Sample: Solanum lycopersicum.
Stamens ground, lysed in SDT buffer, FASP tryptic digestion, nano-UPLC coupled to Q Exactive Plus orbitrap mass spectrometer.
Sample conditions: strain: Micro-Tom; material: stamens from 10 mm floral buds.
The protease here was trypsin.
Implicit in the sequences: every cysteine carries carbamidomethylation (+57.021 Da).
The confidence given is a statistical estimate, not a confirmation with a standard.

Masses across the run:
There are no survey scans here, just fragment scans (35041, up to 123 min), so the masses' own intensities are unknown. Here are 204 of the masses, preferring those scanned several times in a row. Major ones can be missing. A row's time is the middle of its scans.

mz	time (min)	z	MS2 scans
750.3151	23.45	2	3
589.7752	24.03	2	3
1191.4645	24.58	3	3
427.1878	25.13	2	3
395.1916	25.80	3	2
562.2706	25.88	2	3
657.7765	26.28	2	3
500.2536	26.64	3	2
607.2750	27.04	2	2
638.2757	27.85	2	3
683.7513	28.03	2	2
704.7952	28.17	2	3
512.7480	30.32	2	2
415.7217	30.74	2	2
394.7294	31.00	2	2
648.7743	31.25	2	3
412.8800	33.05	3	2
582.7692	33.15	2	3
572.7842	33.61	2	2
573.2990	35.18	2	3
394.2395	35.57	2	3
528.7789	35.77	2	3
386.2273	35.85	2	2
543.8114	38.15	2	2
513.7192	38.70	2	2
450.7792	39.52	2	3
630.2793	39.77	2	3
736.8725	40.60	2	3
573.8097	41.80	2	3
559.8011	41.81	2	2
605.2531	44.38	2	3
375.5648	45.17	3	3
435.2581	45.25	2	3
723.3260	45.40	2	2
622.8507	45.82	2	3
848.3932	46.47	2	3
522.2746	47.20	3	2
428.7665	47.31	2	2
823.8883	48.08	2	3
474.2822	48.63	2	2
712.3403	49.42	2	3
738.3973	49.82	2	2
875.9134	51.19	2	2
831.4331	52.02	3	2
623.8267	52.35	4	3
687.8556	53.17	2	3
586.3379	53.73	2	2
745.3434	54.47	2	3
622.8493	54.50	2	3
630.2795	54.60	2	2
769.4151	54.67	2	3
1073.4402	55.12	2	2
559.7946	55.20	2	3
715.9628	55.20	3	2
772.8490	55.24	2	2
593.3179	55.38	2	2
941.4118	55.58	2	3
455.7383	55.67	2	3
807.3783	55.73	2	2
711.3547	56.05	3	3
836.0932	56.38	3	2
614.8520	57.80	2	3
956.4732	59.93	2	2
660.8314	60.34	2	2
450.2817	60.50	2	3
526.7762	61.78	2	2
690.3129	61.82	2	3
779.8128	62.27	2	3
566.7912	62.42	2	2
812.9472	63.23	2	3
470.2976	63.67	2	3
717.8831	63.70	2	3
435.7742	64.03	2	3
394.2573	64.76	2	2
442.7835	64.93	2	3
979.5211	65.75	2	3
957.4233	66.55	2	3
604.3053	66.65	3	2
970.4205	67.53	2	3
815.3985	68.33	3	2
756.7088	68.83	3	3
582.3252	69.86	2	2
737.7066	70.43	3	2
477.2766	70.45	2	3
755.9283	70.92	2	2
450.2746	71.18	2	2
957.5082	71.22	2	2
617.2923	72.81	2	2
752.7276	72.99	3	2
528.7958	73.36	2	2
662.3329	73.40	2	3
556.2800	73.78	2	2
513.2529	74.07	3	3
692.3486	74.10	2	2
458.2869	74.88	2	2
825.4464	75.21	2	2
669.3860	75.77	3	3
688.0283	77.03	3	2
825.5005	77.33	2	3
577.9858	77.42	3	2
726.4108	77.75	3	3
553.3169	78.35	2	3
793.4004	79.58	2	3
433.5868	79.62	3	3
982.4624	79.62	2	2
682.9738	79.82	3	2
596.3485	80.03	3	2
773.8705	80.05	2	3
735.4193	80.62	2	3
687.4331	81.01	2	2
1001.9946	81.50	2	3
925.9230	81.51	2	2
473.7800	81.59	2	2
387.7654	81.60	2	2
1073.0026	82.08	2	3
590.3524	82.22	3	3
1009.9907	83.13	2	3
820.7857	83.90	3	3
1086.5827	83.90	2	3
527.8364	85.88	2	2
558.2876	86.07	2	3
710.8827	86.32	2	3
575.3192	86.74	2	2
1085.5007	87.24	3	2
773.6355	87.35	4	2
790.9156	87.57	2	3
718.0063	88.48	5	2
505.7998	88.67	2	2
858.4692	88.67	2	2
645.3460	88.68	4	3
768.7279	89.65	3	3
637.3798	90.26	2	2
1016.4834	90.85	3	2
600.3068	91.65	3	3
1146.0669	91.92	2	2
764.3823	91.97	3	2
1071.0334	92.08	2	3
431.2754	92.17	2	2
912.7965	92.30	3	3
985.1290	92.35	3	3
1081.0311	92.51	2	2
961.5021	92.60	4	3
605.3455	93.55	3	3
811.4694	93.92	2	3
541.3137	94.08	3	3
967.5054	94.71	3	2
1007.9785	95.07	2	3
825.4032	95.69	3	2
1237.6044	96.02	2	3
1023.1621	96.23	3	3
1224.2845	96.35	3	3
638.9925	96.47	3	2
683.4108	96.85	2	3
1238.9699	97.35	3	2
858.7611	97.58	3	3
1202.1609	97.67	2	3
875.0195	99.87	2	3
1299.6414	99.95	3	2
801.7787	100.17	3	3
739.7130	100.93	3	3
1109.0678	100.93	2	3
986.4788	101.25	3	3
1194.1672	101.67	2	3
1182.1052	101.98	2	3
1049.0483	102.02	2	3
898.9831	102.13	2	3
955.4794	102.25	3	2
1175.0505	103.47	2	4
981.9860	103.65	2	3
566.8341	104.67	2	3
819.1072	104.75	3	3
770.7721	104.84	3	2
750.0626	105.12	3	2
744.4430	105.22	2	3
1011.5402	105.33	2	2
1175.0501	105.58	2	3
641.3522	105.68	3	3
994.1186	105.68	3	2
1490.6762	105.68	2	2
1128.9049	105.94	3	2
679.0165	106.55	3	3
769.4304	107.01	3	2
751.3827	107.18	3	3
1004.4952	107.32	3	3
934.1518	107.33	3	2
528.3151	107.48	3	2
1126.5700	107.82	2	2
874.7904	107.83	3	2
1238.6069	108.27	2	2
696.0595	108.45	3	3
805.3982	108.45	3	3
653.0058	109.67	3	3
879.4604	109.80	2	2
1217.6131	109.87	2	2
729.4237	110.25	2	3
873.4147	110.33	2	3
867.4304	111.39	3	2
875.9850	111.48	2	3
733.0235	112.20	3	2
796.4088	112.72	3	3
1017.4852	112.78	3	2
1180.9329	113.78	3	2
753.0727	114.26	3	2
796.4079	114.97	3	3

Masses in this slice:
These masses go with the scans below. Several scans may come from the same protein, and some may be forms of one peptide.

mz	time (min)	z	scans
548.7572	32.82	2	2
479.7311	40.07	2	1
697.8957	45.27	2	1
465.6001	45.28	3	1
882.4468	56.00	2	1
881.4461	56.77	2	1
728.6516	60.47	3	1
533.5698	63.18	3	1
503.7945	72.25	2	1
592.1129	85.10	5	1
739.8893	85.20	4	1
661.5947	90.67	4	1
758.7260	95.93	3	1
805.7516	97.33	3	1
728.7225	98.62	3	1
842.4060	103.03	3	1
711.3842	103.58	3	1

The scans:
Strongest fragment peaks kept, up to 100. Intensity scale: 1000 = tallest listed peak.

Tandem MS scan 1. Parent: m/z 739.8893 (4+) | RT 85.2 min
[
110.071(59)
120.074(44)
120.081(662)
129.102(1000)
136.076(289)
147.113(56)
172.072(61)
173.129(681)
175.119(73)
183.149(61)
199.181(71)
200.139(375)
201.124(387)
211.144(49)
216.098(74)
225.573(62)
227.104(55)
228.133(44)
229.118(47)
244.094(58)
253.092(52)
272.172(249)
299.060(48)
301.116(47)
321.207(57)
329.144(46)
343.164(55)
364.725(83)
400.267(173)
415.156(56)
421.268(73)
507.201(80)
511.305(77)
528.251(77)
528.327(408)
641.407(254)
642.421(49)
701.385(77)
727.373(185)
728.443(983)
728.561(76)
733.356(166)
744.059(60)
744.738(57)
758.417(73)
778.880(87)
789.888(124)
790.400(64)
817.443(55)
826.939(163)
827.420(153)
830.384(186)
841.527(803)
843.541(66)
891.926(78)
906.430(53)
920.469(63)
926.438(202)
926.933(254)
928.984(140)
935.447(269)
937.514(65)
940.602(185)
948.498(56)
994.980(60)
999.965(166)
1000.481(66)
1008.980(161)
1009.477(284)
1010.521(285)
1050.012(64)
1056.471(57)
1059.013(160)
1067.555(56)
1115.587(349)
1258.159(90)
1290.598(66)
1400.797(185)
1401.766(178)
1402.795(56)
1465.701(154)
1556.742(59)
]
Call: AKNEGNLPLYGFHDPESFVLSIQKPR (confident, 99%)
Protein: 6-phosphogluconate dehydrogenase, decarboxylating (LOC101247915, A0A3Q7GF14)
Peak labels: 110.071 = Imm-H | 120.081 = Imm-F | 136.076 = Imm-Y | 172.072 = internal GN | 173.129 = internal LS-CO | 175.119 = y1 | 183.149 = internal LP-CO | 200.139 = b2 | 201.124 = internal LS | 211.144 = internal LP | 216.098 = internal NE-CO | 227.104 = internal PE | 228.133 = internal NL | 244.094 = internal NE | 253.092 = internal HD | 272.172 = y2 | 301.116 = internal NEG | 321.207 = y5(2+) | 364.725 = y6(2+) | 400.267 = y3 | 415.156 = internal NEGN | 421.268 = y7(2+) | 511.305 = y4-NH3 | 528.327 = y4 | 641.407 = y5 | 727.373 = b7 | 728.443 = y6 | 744.059 = y19(3+) | 758.417 = y13(2+) | 778.880 = b14(2+) | 826.939 = y14(2+) | 841.527 = y7 | 891.926 = b16(2+) | 926.438 = b17-H2O(2+) | 926.933 = b17-NH3(2+) | 928.984 = y16(2+) | 935.447 = b17(2+) | 937.514 = b9 | 940.602 = y8 | 999.965 = b18-H2O(2+) | 1008.980 = b18(2+) | 1009.477 = b18(2+) isotope | 1010.521 = y17(2+) | 1050.012 = b19-NH3(2+) | 1115.587 = y19(2+) | 1400.797 = y12 | 1556.742 = b14

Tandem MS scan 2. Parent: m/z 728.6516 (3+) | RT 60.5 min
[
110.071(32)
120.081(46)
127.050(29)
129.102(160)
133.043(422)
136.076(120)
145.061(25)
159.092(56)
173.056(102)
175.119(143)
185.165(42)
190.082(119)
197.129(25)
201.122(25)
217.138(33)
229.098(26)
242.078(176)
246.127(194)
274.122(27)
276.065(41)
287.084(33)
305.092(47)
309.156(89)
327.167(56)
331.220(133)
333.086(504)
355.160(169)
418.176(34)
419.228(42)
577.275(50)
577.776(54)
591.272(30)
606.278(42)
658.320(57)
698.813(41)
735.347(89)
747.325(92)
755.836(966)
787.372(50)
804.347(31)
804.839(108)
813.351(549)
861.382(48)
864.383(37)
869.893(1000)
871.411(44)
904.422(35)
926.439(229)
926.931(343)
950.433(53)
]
Call: GDCIIDGGNEWYENTERR (confident, 99%)
Protein: 6-phosphogluconate dehydrogenase, decarboxylating (LOC101247915, A0A3Q7GF14)
Peak labels: 133.043 = Imm-C(cam) | 136.076 = Imm-Y | 145.061 = a2 | 159.092 = Imm-W | 173.056 = b2 | 175.119 = y1 | 246.127 = internal CI-CO | 274.122 = internal CI | 276.065 = internal DC | 305.092 = a3 | 331.220 = y2 | 333.086 = b3 | 577.275 = y8(2+) | 577.776 = y8(2+) isotope | 658.320 = y5-NH3 | 698.813 = y10(2+) | 747.325 = y12-NH3(2+) | 755.836 = y12(2+) | 787.372 = y6-NH3 | 804.347 = y13-H2O(2+) | 804.839 = y13-NH3(2+) | 813.351 = y13(2+) | 861.382 = y14-NH3(2+) | 869.893 = y14(2+) | 926.439 = y15(2+) | 950.433 = y7-NH3

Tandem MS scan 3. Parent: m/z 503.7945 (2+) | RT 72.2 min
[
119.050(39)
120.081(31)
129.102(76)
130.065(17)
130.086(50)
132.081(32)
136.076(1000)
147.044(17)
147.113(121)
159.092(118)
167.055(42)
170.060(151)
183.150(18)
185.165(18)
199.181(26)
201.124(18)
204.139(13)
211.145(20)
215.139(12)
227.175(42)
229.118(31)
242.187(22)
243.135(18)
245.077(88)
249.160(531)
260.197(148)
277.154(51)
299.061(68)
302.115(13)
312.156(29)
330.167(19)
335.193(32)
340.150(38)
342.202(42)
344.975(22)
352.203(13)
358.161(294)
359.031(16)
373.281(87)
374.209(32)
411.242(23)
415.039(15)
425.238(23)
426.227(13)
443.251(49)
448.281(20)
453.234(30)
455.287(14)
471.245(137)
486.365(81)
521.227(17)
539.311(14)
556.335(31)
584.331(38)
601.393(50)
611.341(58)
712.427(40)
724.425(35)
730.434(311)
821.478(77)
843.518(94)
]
Call: YIEDILLK (confident, 98%)
Protein: 6-phosphogluconate dehydrogenase, decarboxylating (LOC101247915, A0A3Q7GF14)
Peak labels: 129.102 = y1-H2O | 130.086 = y1-NH3 | 136.076 = Imm-Y | 147.113 = y1 | 199.181 = internal IL-CO | 201.124 = internal DI-CO | 215.139 = internal IE-CO | 227.175 = internal IL | 229.118 = internal DI | 242.187 = y2-H2O | 243.135 = internal IE | 245.077 = internal ED | 249.160 = a2 | 260.197 = y2 | 277.154 = b2 | 340.150 = internal IED-H2O | 342.202 = internal DIL | 358.161 = internal IED | 373.281 = y3 | 455.287 = internal DILL | 471.245 = internal IEDI | 486.365 = y4 | 521.227 = b4 | 601.393 = y5 | 712.427 = y6-H2O | 730.434 = y6 | 843.518 = y7
Likely co-fragmented peptide: WPLYLSTK, charge 2, m/z 504.28; its peaks: 335.193 = y3 | 611.341 = y5 | 724.425 = y6 | 821.478 = y7

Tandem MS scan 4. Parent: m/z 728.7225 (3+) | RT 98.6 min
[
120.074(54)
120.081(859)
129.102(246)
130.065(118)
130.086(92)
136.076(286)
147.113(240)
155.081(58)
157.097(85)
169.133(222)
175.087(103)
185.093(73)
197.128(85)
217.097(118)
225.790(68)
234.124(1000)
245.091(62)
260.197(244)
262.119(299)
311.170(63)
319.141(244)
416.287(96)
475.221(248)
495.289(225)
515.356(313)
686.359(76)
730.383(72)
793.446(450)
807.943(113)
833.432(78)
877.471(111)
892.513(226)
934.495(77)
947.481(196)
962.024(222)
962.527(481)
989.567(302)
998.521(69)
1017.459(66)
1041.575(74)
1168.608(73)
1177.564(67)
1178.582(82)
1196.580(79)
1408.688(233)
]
Call: NFGLFRPDFTPVYDVGVLK (confident, 99%)
Protein: glucan endo-1,3-beta-D-glucosidase (LOC100191128, B5M9E5)
Peak labels: 120.081 = Imm-F | 129.102 = y1-H2O | 130.086 = y1-NH3 | 136.076 = Imm-Y | 147.113 = y1 | 157.097 = internal VG | 169.133 = internal PV-CO | 197.128 = internal PV | 234.124 = a2 | 245.091 = b2-NH3 | 260.197 = y2 | 262.119 = b2 | 319.141 = b3 | 416.287 = y4 | 475.221 = internal PVYD | 495.289 = y9(2+) | 515.356 = y5 | 793.446 = y7 | 892.513 = y8 | 947.481 = b8 | 962.024 = y17(2+) | 962.527 = y17(2+) isotope | 989.567 = y9

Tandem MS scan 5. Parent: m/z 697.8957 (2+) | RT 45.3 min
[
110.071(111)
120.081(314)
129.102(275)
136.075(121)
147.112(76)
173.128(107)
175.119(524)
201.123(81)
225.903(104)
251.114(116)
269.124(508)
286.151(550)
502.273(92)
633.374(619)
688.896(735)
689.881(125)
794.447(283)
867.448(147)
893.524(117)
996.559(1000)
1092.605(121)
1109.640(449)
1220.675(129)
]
Call: ERLPANLVQAQR (confident, 99%)
Protein: 6-phosphogluconate dehydrogenase, decarboxylating (LOC101247915, A0A3Q7GF14)
Peak labels: 175.119 = y1 | 269.124 = b2-NH3 | 286.151 = b2 | 502.273 = y4 | 633.374 = y11(2+) | 688.896 = prec-H2O(2+) | 794.447 = b7 | 893.524 = b8 | 996.559 = y9 | 1092.605 = b10 | 1109.640 = y10 | 1220.675 = b11

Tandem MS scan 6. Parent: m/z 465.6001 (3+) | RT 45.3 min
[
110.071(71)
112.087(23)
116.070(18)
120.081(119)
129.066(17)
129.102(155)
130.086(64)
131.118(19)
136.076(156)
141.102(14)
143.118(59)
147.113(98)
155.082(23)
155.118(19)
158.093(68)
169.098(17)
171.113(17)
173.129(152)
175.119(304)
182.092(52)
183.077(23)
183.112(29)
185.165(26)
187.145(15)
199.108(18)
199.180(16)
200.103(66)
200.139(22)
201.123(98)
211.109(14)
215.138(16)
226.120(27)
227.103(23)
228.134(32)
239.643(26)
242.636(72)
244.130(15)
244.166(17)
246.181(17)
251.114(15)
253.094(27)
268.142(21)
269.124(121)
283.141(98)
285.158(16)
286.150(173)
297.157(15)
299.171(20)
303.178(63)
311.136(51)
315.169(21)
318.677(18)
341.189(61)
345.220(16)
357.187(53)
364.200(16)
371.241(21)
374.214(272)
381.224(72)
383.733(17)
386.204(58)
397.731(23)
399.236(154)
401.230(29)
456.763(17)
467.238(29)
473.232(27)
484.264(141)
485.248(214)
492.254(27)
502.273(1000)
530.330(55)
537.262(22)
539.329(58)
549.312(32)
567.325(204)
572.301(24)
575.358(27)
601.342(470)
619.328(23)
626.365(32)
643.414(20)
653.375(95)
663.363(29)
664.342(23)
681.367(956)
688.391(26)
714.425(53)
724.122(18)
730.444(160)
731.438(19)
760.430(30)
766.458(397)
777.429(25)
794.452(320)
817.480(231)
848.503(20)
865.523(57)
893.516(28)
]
The same neutral mass as scan 5, at another charge and at about the same time. Recurring here: that scan's b2, b7, b8, y1 and y4.
Call: ERLPANLVQAQR (confident, 99%)
Protein: 6-phosphogluconate dehydrogenase, decarboxylating (LOC101247915, A0A3Q7GF14)
Peak labels: 112.087 = Imm-R-NH3 | 141.102 = internal PA-CO | 158.093 = y1-NH3 | 169.098 = internal PA | 175.119 = y1 | 200.103 = internal QA | 200.139 = internal NL-CO | 228.134 = internal NL | 239.643 = b4-H2O(2+) | 268.142 = b2-H2O | 269.124 = b2-NH3 | 283.141 = internal PAN | 286.150 = b2 | 299.171 = internal ANL | 303.178 = y2 | 341.189 = b6(2+) | 357.187 = y3-NH3 | 371.241 = a3 | 374.214 = y3 | 381.224 = b3-H2O | 397.731 = b7(2+) | 399.236 = b3 | 484.264 = y4-H2O | 485.248 = y4-NH3 | 502.273 = y4 | 539.329 = a5 | 549.312 = b5-H2O | 567.325 = b5 | 601.342 = y5 | 653.375 = a6 | 663.363 = b6-H2O | 664.342 = b6-NH3 | 681.367 = b6 | 714.425 = y6 | 766.458 = a7 | 777.429 = b7-NH3 | 794.452 = b7 | 865.523 = a8 | 893.516 = b8
Likely co-fragmented peptide: ISSINAVVK, charge 2, m/z 465.78; its peaks: 147.113 = y1 | 201.123 = b2 | 246.181 = y2 | 530.330 = y5 | 643.414 = y6 | 730.444 = y7 | 817.480 = y8

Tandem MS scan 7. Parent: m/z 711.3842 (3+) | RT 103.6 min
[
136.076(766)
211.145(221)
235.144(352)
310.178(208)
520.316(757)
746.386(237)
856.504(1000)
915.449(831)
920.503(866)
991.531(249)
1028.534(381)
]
Call: FRPGWDVGILAPM(+15.99)LQFLR (tentative, 60%)
Protein: glucan endo-1,3-beta-D-glucosidase (LOC100191128, B5M9E5), if the peptide is right
Peak labels: 746.386 = internal PM(+15.99)LQFL | 856.504 = y7-CH4SO | 915.449 = b8 | 920.503 = y7 | 991.531 = y8 | 1028.534 = b9

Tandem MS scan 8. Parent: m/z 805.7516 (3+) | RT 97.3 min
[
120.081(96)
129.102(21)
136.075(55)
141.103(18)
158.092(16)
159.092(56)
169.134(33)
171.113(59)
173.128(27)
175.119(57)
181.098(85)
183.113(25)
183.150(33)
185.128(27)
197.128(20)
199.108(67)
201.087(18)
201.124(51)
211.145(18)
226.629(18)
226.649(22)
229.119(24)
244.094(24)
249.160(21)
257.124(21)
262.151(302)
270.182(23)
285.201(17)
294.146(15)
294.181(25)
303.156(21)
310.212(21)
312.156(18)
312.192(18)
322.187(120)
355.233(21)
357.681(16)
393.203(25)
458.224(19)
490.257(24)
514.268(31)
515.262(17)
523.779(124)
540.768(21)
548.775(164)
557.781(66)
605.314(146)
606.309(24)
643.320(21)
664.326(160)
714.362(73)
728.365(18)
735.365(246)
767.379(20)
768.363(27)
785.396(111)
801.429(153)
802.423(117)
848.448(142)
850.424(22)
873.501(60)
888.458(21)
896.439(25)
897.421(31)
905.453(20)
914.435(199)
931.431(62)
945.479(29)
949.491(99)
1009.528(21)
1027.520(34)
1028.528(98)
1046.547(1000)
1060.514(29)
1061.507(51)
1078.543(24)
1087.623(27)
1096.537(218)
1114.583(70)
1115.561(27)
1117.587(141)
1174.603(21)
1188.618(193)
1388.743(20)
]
Call: WTVQQAAELSIAAPTIASSLDSR (confident, 99%)
Protein: 6-phosphogluconate dehydrogenase, decarboxylating (LOC101247915, A0A3Q7GF14)
Peak labels: 158.092 = y1-NH3 | 159.092 = Imm-W | 171.113 = internal PT-CO | 173.128 = internal TV-CO | 175.119 = y1 | 181.098 = internal PT-H2O | 183.113 = internal TV-H2O | 185.128 = internal IA | 199.108 = internal PT | 201.087 = internal AE | 201.124 = internal TV | 229.119 = internal LD | 257.124 = internal QQ | 262.151 = y2 | 294.181 = internal PTI-H2O | 312.192 = internal PTI | 490.257 = y4 | 515.262 = b4 | 523.779 = y10(2+) | 643.320 = b5 | 664.326 = y6 | 714.362 = b6 | 735.365 = y7 | 767.379 = b7-H2O | 768.363 = b7-NH3 | 785.396 = b7 | 848.448 = y8 | 897.421 = b8-NH3 | 914.435 = b8 | 949.491 = y9 | 1027.520 = b9 | 1028.528 = y10-H2O | 1046.547 = y10 | 1096.537 = b10-H2O | 1117.587 = y11 | 1188.618 = y12 | 1388.743 = y14

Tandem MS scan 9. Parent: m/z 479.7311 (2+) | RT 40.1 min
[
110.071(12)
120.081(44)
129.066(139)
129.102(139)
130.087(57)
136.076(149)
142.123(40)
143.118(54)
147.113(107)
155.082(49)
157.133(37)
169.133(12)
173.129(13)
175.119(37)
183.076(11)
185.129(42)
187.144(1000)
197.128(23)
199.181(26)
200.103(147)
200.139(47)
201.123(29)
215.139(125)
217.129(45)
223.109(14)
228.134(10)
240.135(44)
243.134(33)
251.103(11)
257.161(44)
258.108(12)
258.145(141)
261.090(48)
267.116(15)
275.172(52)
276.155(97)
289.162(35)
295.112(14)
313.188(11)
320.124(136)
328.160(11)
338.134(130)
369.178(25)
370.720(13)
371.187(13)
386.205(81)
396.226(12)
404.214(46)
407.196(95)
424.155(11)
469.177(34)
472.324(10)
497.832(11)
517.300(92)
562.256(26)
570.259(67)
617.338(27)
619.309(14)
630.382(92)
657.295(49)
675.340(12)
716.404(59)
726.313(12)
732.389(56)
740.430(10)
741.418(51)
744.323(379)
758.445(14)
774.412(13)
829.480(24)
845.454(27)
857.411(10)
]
Call: TLSSYMEK (confident, 99%)
Protein: 6-phosphogluconate dehydrogenase, decarboxylating (LOC101247915, A0A3Q7GF14)
Peak labels: 129.102 = y1-H2O | 130.087 = y1-NH3 | 136.076 = Imm-Y | 147.113 = y1 | 173.129 = internal LS-CO | 187.144 = a2 | 197.128 = b2-H2O | 201.123 = internal LS | 215.139 = b2 | 223.109 = internal SY-CO | 251.103 = internal SY | 258.145 = y2-H2O | 261.090 = internal ME | 267.116 = internal YM-CO | 276.155 = y2 | 295.112 = internal YM | 320.124 = internal SSY-H2O | 338.134 = internal SSY | 407.196 = y3 | 424.155 = internal YME | 469.177 = internal SSYM | 570.259 = y4 | 657.295 = y5 | 726.313 = y6-H2O | 744.323 = y6 | 857.411 = y7
Likely co-fragmented peptide: GAAQILEQK, charge 2, m/z 479.27; its peaks: 129.066 = b2 | 200.103 = b3 | 275.172 = y2 | 328.160 = b4 | 404.214 = y3 | 517.300 = y4 | 630.382 = y5 | 758.445 = y6 | 829.480 = y7

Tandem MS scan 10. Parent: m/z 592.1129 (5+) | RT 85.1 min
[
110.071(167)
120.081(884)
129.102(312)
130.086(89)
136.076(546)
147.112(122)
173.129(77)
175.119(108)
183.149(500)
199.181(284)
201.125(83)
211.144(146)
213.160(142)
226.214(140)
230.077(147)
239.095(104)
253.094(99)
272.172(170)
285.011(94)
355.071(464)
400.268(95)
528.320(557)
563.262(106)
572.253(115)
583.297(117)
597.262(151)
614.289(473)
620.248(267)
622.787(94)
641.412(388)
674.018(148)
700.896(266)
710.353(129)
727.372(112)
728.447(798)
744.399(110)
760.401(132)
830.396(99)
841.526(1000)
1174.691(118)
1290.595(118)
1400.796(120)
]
Same neutral mass as scan 1, in a different charge state and at about the same time. The peaks in common include scan 1's y1, y2, y3, y4, y5, y6, y7 and y12.
Call: AKNEGNLPLYGFHDPESFVLSIQKPR (fairly confident, 90%)
Protein: 6-phosphogluconate dehydrogenase, decarboxylating (LOC101247915, A0A3Q7GF14)
Peak labels: 110.071 = Imm-H | 120.081 = Imm-F | 136.076 = Imm-Y | 173.129 = internal LS-CO | 175.119 = y1 | 183.149 = internal LP-CO | 201.125 = internal LS | 211.144 = internal LP | 213.160 = internal VL | 253.094 = internal HD | 272.172 = y2 | 400.268 = y3 | 528.320 = y4 | 597.262 = b6-NH3 | 614.289 = b6 | 641.412 = y5 | 674.018 = y17(3+) | 700.896 = y12(2+) | 710.353 = b7-NH3 | 727.372 = b7 | 728.447 = y6 | 841.526 = y7 | 1174.691 = y10 | 1400.796 = y12

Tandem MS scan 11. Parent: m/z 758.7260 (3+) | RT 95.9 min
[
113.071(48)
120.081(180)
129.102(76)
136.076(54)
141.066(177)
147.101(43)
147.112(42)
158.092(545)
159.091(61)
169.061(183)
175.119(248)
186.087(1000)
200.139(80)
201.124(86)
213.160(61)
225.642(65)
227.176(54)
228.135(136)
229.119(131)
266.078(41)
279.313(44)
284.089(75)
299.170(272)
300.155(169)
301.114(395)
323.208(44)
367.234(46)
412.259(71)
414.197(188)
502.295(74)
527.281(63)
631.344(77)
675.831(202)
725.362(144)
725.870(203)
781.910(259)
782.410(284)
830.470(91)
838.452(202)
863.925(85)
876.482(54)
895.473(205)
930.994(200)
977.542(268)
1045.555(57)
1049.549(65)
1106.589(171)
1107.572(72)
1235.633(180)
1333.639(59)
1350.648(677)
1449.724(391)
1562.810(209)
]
Call: NADLANLLVDEEFAKEVVER (confident, 99%)
Protein: 6-phosphogluconate dehydrogenase, decarboxylating (LOC101247915, A0A3Q7GF14)
Peak labels: 120.081 = Imm-F | 158.092 = a2 | 169.061 = b2-NH3 | 175.119 = y1 | 186.087 = b2 | 200.139 = internal AK | 201.124 = internal DL-CO | 213.160 = internal LV | 227.176 = internal LL | 228.135 = internal NL | 229.119 = internal DL | 284.089 = b3-NH3 | 299.170 = internal LAN | 300.155 = internal ADL | 301.114 = b3 | 412.259 = internal LANL | 414.197 = b4 | 502.295 = y4 | 631.344 = y5 | 675.831 = y11(2+) | 725.362 = y12(2+) | 781.910 = y13(2+) | 782.410 = y13(2+) isotope | 830.470 = y7 | 838.452 = y14(2+) | 895.473 = y15(2+) | 930.994 = y16(2+) | 977.542 = y8 | 1106.589 = y9 | 1235.633 = y10 | 1333.639 = y11-NH3 | 1350.648 = y11 | 1449.724 = y12 | 1562.810 = y13

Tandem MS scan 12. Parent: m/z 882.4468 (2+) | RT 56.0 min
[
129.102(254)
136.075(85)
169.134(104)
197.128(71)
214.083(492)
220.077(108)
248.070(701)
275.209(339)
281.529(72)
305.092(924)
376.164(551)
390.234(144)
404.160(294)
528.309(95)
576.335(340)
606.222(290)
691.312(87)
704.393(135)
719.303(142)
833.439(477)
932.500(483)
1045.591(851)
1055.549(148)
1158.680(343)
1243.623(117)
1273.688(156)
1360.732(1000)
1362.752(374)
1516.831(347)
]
Call: SCGVSDILVEQSVDKK (confident, 99%)
Protein: 6-phosphogluconate dehydrogenase, decarboxylating (LOC101247915, A0A3Q7GF14)
Peak labels: 129.102 = y1-H2O | 220.077 = a2 | 248.070 = b2 | 275.209 = y2 | 305.092 = b3 | 376.164 = a4 | 390.234 = y3 | 404.160 = b4 | 576.335 = y5 | 606.222 = b6 | 691.312 = a7 | 704.393 = y6 | 719.303 = b7 | 833.439 = y7 | 932.500 = y8 | 1045.591 = y9 | 1158.680 = y10 | 1273.688 = y11 | 1360.732 = y12 | 1516.831 = y14

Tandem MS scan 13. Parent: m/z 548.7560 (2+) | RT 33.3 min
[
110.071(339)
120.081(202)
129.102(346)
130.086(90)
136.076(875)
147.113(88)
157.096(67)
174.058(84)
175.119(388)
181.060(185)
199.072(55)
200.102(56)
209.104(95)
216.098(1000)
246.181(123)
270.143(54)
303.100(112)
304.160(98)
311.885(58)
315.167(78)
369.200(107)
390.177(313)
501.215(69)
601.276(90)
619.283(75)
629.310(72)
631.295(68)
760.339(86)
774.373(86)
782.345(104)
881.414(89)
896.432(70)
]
Call: no peptide assigned

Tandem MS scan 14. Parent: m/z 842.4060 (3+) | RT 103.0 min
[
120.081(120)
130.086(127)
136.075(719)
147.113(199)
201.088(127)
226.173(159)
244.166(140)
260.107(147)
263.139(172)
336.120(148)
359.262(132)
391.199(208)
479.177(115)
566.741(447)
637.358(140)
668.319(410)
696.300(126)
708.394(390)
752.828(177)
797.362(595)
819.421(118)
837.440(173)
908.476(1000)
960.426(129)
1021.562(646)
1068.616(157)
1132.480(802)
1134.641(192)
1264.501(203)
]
Call: M(+15.99)VHNGIEYGDMQLIAEAYDVLK (confident, 99%)
Protein: 6-phosphogluconate dehydrogenase, decarboxylating (LOC101247915, A0A3Q7GF14)
Peak labels: 130.086 = y1-NH3 | 136.075 = Imm-Y | 147.113 = y1 | 201.088 = internal AE | 260.107 = internal MQ | 336.120 = internal YGD | 359.262 = y3 | 479.177 = internal EAYD | 566.741 = b10(2+) | 637.358 = y5 | 668.319 = b6 | 696.300 = b12(2+) | 708.394 = y6 | 752.828 = b13(2+) | 797.362 = b7 | 819.421 = y7-H2O | 837.440 = y7 | 908.476 = y8 | 960.426 = b8 | 1021.562 = y9 | 1132.480 = b10 | 1134.641 = y10

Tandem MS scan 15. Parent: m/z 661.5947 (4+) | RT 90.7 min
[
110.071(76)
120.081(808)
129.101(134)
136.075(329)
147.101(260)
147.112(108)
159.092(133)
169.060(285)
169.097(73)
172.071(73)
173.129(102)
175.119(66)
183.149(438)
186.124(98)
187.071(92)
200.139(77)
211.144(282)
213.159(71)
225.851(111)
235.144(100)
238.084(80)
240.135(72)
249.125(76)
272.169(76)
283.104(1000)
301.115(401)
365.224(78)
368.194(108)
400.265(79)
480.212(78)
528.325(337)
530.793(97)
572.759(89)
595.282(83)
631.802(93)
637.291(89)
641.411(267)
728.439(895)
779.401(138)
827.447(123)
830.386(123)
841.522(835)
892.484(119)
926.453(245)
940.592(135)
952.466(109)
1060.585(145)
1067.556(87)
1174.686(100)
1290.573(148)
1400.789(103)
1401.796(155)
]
Against scan 1, this peptide measures about 313.18 Da lighter. The peaks in common include that scan's y2, y3, y4, y5, y6, y7, y8 and y12.
Call: EGNLPLYGFHDPESFVLSIQKPR (confident, 99%)
Protein: 6-phosphogluconate dehydrogenase, decarboxylating (LOC101247915, A0A3Q7GF14)
Peak labels: 110.071 = Imm-H | 120.081 = Imm-F | 136.075 = Imm-Y | 169.060 = b2-H2O | 172.071 = internal GN | 175.119 = y1 | 183.149 = internal LP-CO | 187.071 = b2 | 211.144 = internal LP | 213.159 = internal VL | 272.169 = y2 | 283.104 = b3-H2O | 301.115 = b3 | 400.265 = y3 | 528.325 = y4 | 641.411 = y5 | 728.439 = y6 | 841.522 = y7 | 940.592 = y8 | 1174.686 = y10 | 1400.789 = y12 | 1401.796 = y12 isotope

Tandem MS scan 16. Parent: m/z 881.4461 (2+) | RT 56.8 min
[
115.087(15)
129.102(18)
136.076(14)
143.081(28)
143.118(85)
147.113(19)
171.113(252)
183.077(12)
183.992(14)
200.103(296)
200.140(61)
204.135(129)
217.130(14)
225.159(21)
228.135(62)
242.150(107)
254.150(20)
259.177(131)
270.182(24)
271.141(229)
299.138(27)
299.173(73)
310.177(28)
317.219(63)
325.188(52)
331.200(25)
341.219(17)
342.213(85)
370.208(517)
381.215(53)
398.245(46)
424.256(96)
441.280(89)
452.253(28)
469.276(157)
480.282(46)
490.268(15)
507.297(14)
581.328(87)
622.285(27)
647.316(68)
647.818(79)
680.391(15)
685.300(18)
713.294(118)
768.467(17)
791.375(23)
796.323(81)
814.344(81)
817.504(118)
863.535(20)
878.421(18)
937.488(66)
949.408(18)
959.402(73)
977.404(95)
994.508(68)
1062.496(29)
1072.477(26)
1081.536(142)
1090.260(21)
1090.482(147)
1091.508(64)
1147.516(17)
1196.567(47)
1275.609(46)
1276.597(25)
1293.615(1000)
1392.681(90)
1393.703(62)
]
Call: VAAQVPDSGPCVTYIGK (confident, 99%)
Protein: 6-phosphogluconate dehydrogenase, decarboxylating (LOC101247915, A0A3Q7GF14)
Peak labels: 115.087 = internal AA-CO | 129.102 = y1-H2O | 136.076 = Imm-Y | 143.081 = internal AA | 143.118 = a2 | 147.113 = y1 | 171.113 = b2 | 200.103 = internal AQ | 200.140 = internal QV-CO | 204.135 = y2 | 228.135 = internal QV | 242.150 = b3 | 271.141 = internal AAQ | 299.173 = internal AQV | 317.219 = y3 | 325.188 = internal QVP | 342.213 = a4 | 370.208 = b4 | 441.280 = a5 | 452.253 = b5-NH3 | 469.276 = b5 | 480.282 = y4 | 581.328 = y5 | 647.316 = y12(2+) | 647.818 = y12(2+) isotope | 680.391 = y6 | 937.488 = y8 | 994.508 = y9 | 1081.536 = y10 | 1196.567 = y11 | 1275.609 = y12-H2O | 1276.597 = y12-NH3 | 1293.615 = y12 | 1392.681 = y13

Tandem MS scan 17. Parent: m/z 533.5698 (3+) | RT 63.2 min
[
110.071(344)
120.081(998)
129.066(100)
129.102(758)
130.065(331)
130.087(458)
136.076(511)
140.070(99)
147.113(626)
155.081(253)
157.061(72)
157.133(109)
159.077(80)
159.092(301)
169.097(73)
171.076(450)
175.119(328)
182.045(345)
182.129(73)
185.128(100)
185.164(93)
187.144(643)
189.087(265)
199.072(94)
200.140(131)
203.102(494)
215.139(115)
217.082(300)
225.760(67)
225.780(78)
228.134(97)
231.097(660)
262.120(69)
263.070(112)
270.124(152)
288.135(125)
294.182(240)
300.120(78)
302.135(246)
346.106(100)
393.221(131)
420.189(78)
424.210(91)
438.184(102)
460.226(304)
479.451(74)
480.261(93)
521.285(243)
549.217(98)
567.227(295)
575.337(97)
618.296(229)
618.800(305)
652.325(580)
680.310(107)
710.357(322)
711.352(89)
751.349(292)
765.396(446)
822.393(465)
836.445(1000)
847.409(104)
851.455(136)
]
Call: TDM(+15.99)PGSFHTEWFK (confident, 99%)
Protein: 6-phosphogluconate dehydrogenase, decarboxylating (LOC101247915, A0A3Q7GF14)
Peak labels: 110.071 = Imm-H | 120.081 = Imm-F | 129.102 = y1-H2O | 130.087 = y1-NH3 | 147.113 = y1 | 159.092 = Imm-W | 189.087 = a2 | 199.072 = b2-H2O | 217.082 = b2 | 294.182 = y2 | 300.120 = b3-CH4SO | 346.106 = b3-H2O | 424.210 = y6(2+) | 480.261 = y3 | 618.296 = y10(2+) | 618.800 = y10(2+) isotope | 710.357 = y5 | 847.409 = y6

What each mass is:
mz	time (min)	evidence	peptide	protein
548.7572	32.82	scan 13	not assigned	-
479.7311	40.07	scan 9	TLSSYMEK	6-phosphogluconate dehydrogenase, decarboxylating (A0A3Q7GF14)
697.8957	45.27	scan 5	ERLPANLVQAQR	6-phosphogluconate dehydrogenase, decarboxylating (A0A3Q7GF14)
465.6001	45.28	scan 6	ERLPANLVQAQR	6-phosphogluconate dehydrogenase, decarboxylating (A0A3Q7GF14)
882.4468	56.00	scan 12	SCGVSDILVEQSVDKK	6-phosphogluconate dehydrogenase, decarboxylating (A0A3Q7GF14)
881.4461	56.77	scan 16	VAAQVPDSGPCVTYIGK	6-phosphogluconate dehydrogenase, decarboxylating (A0A3Q7GF14)
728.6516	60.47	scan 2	GDCIIDGGNEWYENTERR	6-phosphogluconate dehydrogenase, decarboxylating (A0A3Q7GF14)
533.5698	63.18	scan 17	TDM(+15.99)PGSFHTEWFK	6-phosphogluconate dehydrogenase, decarboxylating (A0A3Q7GF14)
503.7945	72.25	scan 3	YIEDILLK	6-phosphogluconate dehydrogenase, decarboxylating (A0A3Q7GF14)
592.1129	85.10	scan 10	AKNEGNLPLYGFHDPESFVLSIQKPR	6-phosphogluconate dehydrogenase, decarboxylating (A0A3Q7GF14)
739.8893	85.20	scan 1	AKNEGNLPLYGFHDPESFVLSIQKPR	6-phosphogluconate dehydrogenase, decarboxylating (A0A3Q7GF14)
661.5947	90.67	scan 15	EGNLPLYGFHDPESFVLSIQKPR	6-phosphogluconate dehydrogenase, decarboxylating (A0A3Q7GF14)
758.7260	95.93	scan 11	NADLANLLVDEEFAKEVVER	6-phosphogluconate dehydrogenase, decarboxylating (A0A3Q7GF14)
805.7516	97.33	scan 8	WTVQQAAELSIAAPTIASSLDSR	6-phosphogluconate dehydrogenase, decarboxylating (A0A3Q7GF14)
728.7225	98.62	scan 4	NFGLFRPDFTPVYDVGVLK	glucan endo-1,3-beta-D-glucosidase (B5M9E5)
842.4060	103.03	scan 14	M(+15.99)VHNGIEYGDMQLIAEAYDVLK	6-phosphogluconate dehydrogenase, decarboxylating (A0A3Q7GF14)
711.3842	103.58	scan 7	FRPGWDVGILAPM(+15.99)LQFLR (uncertain)	glucan endo-1,3-beta-D-glucosidase (B5M9E5), if the peptide is right

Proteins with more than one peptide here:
- Scans 1, 2, 3, 5, 6, 8, 9, 10, 11, 12, 14, 15, 16 and 17: 12 peptides of 6-phosphogluconate dehydrogenase, decarboxylating (LOC101247915, A0A3Q7GF14). These scans cover residues 63-88, 106-131, 171-195, 204-225, 286-308, 326-341, 407-426, 460-471 and 482-494 of its 501 residues.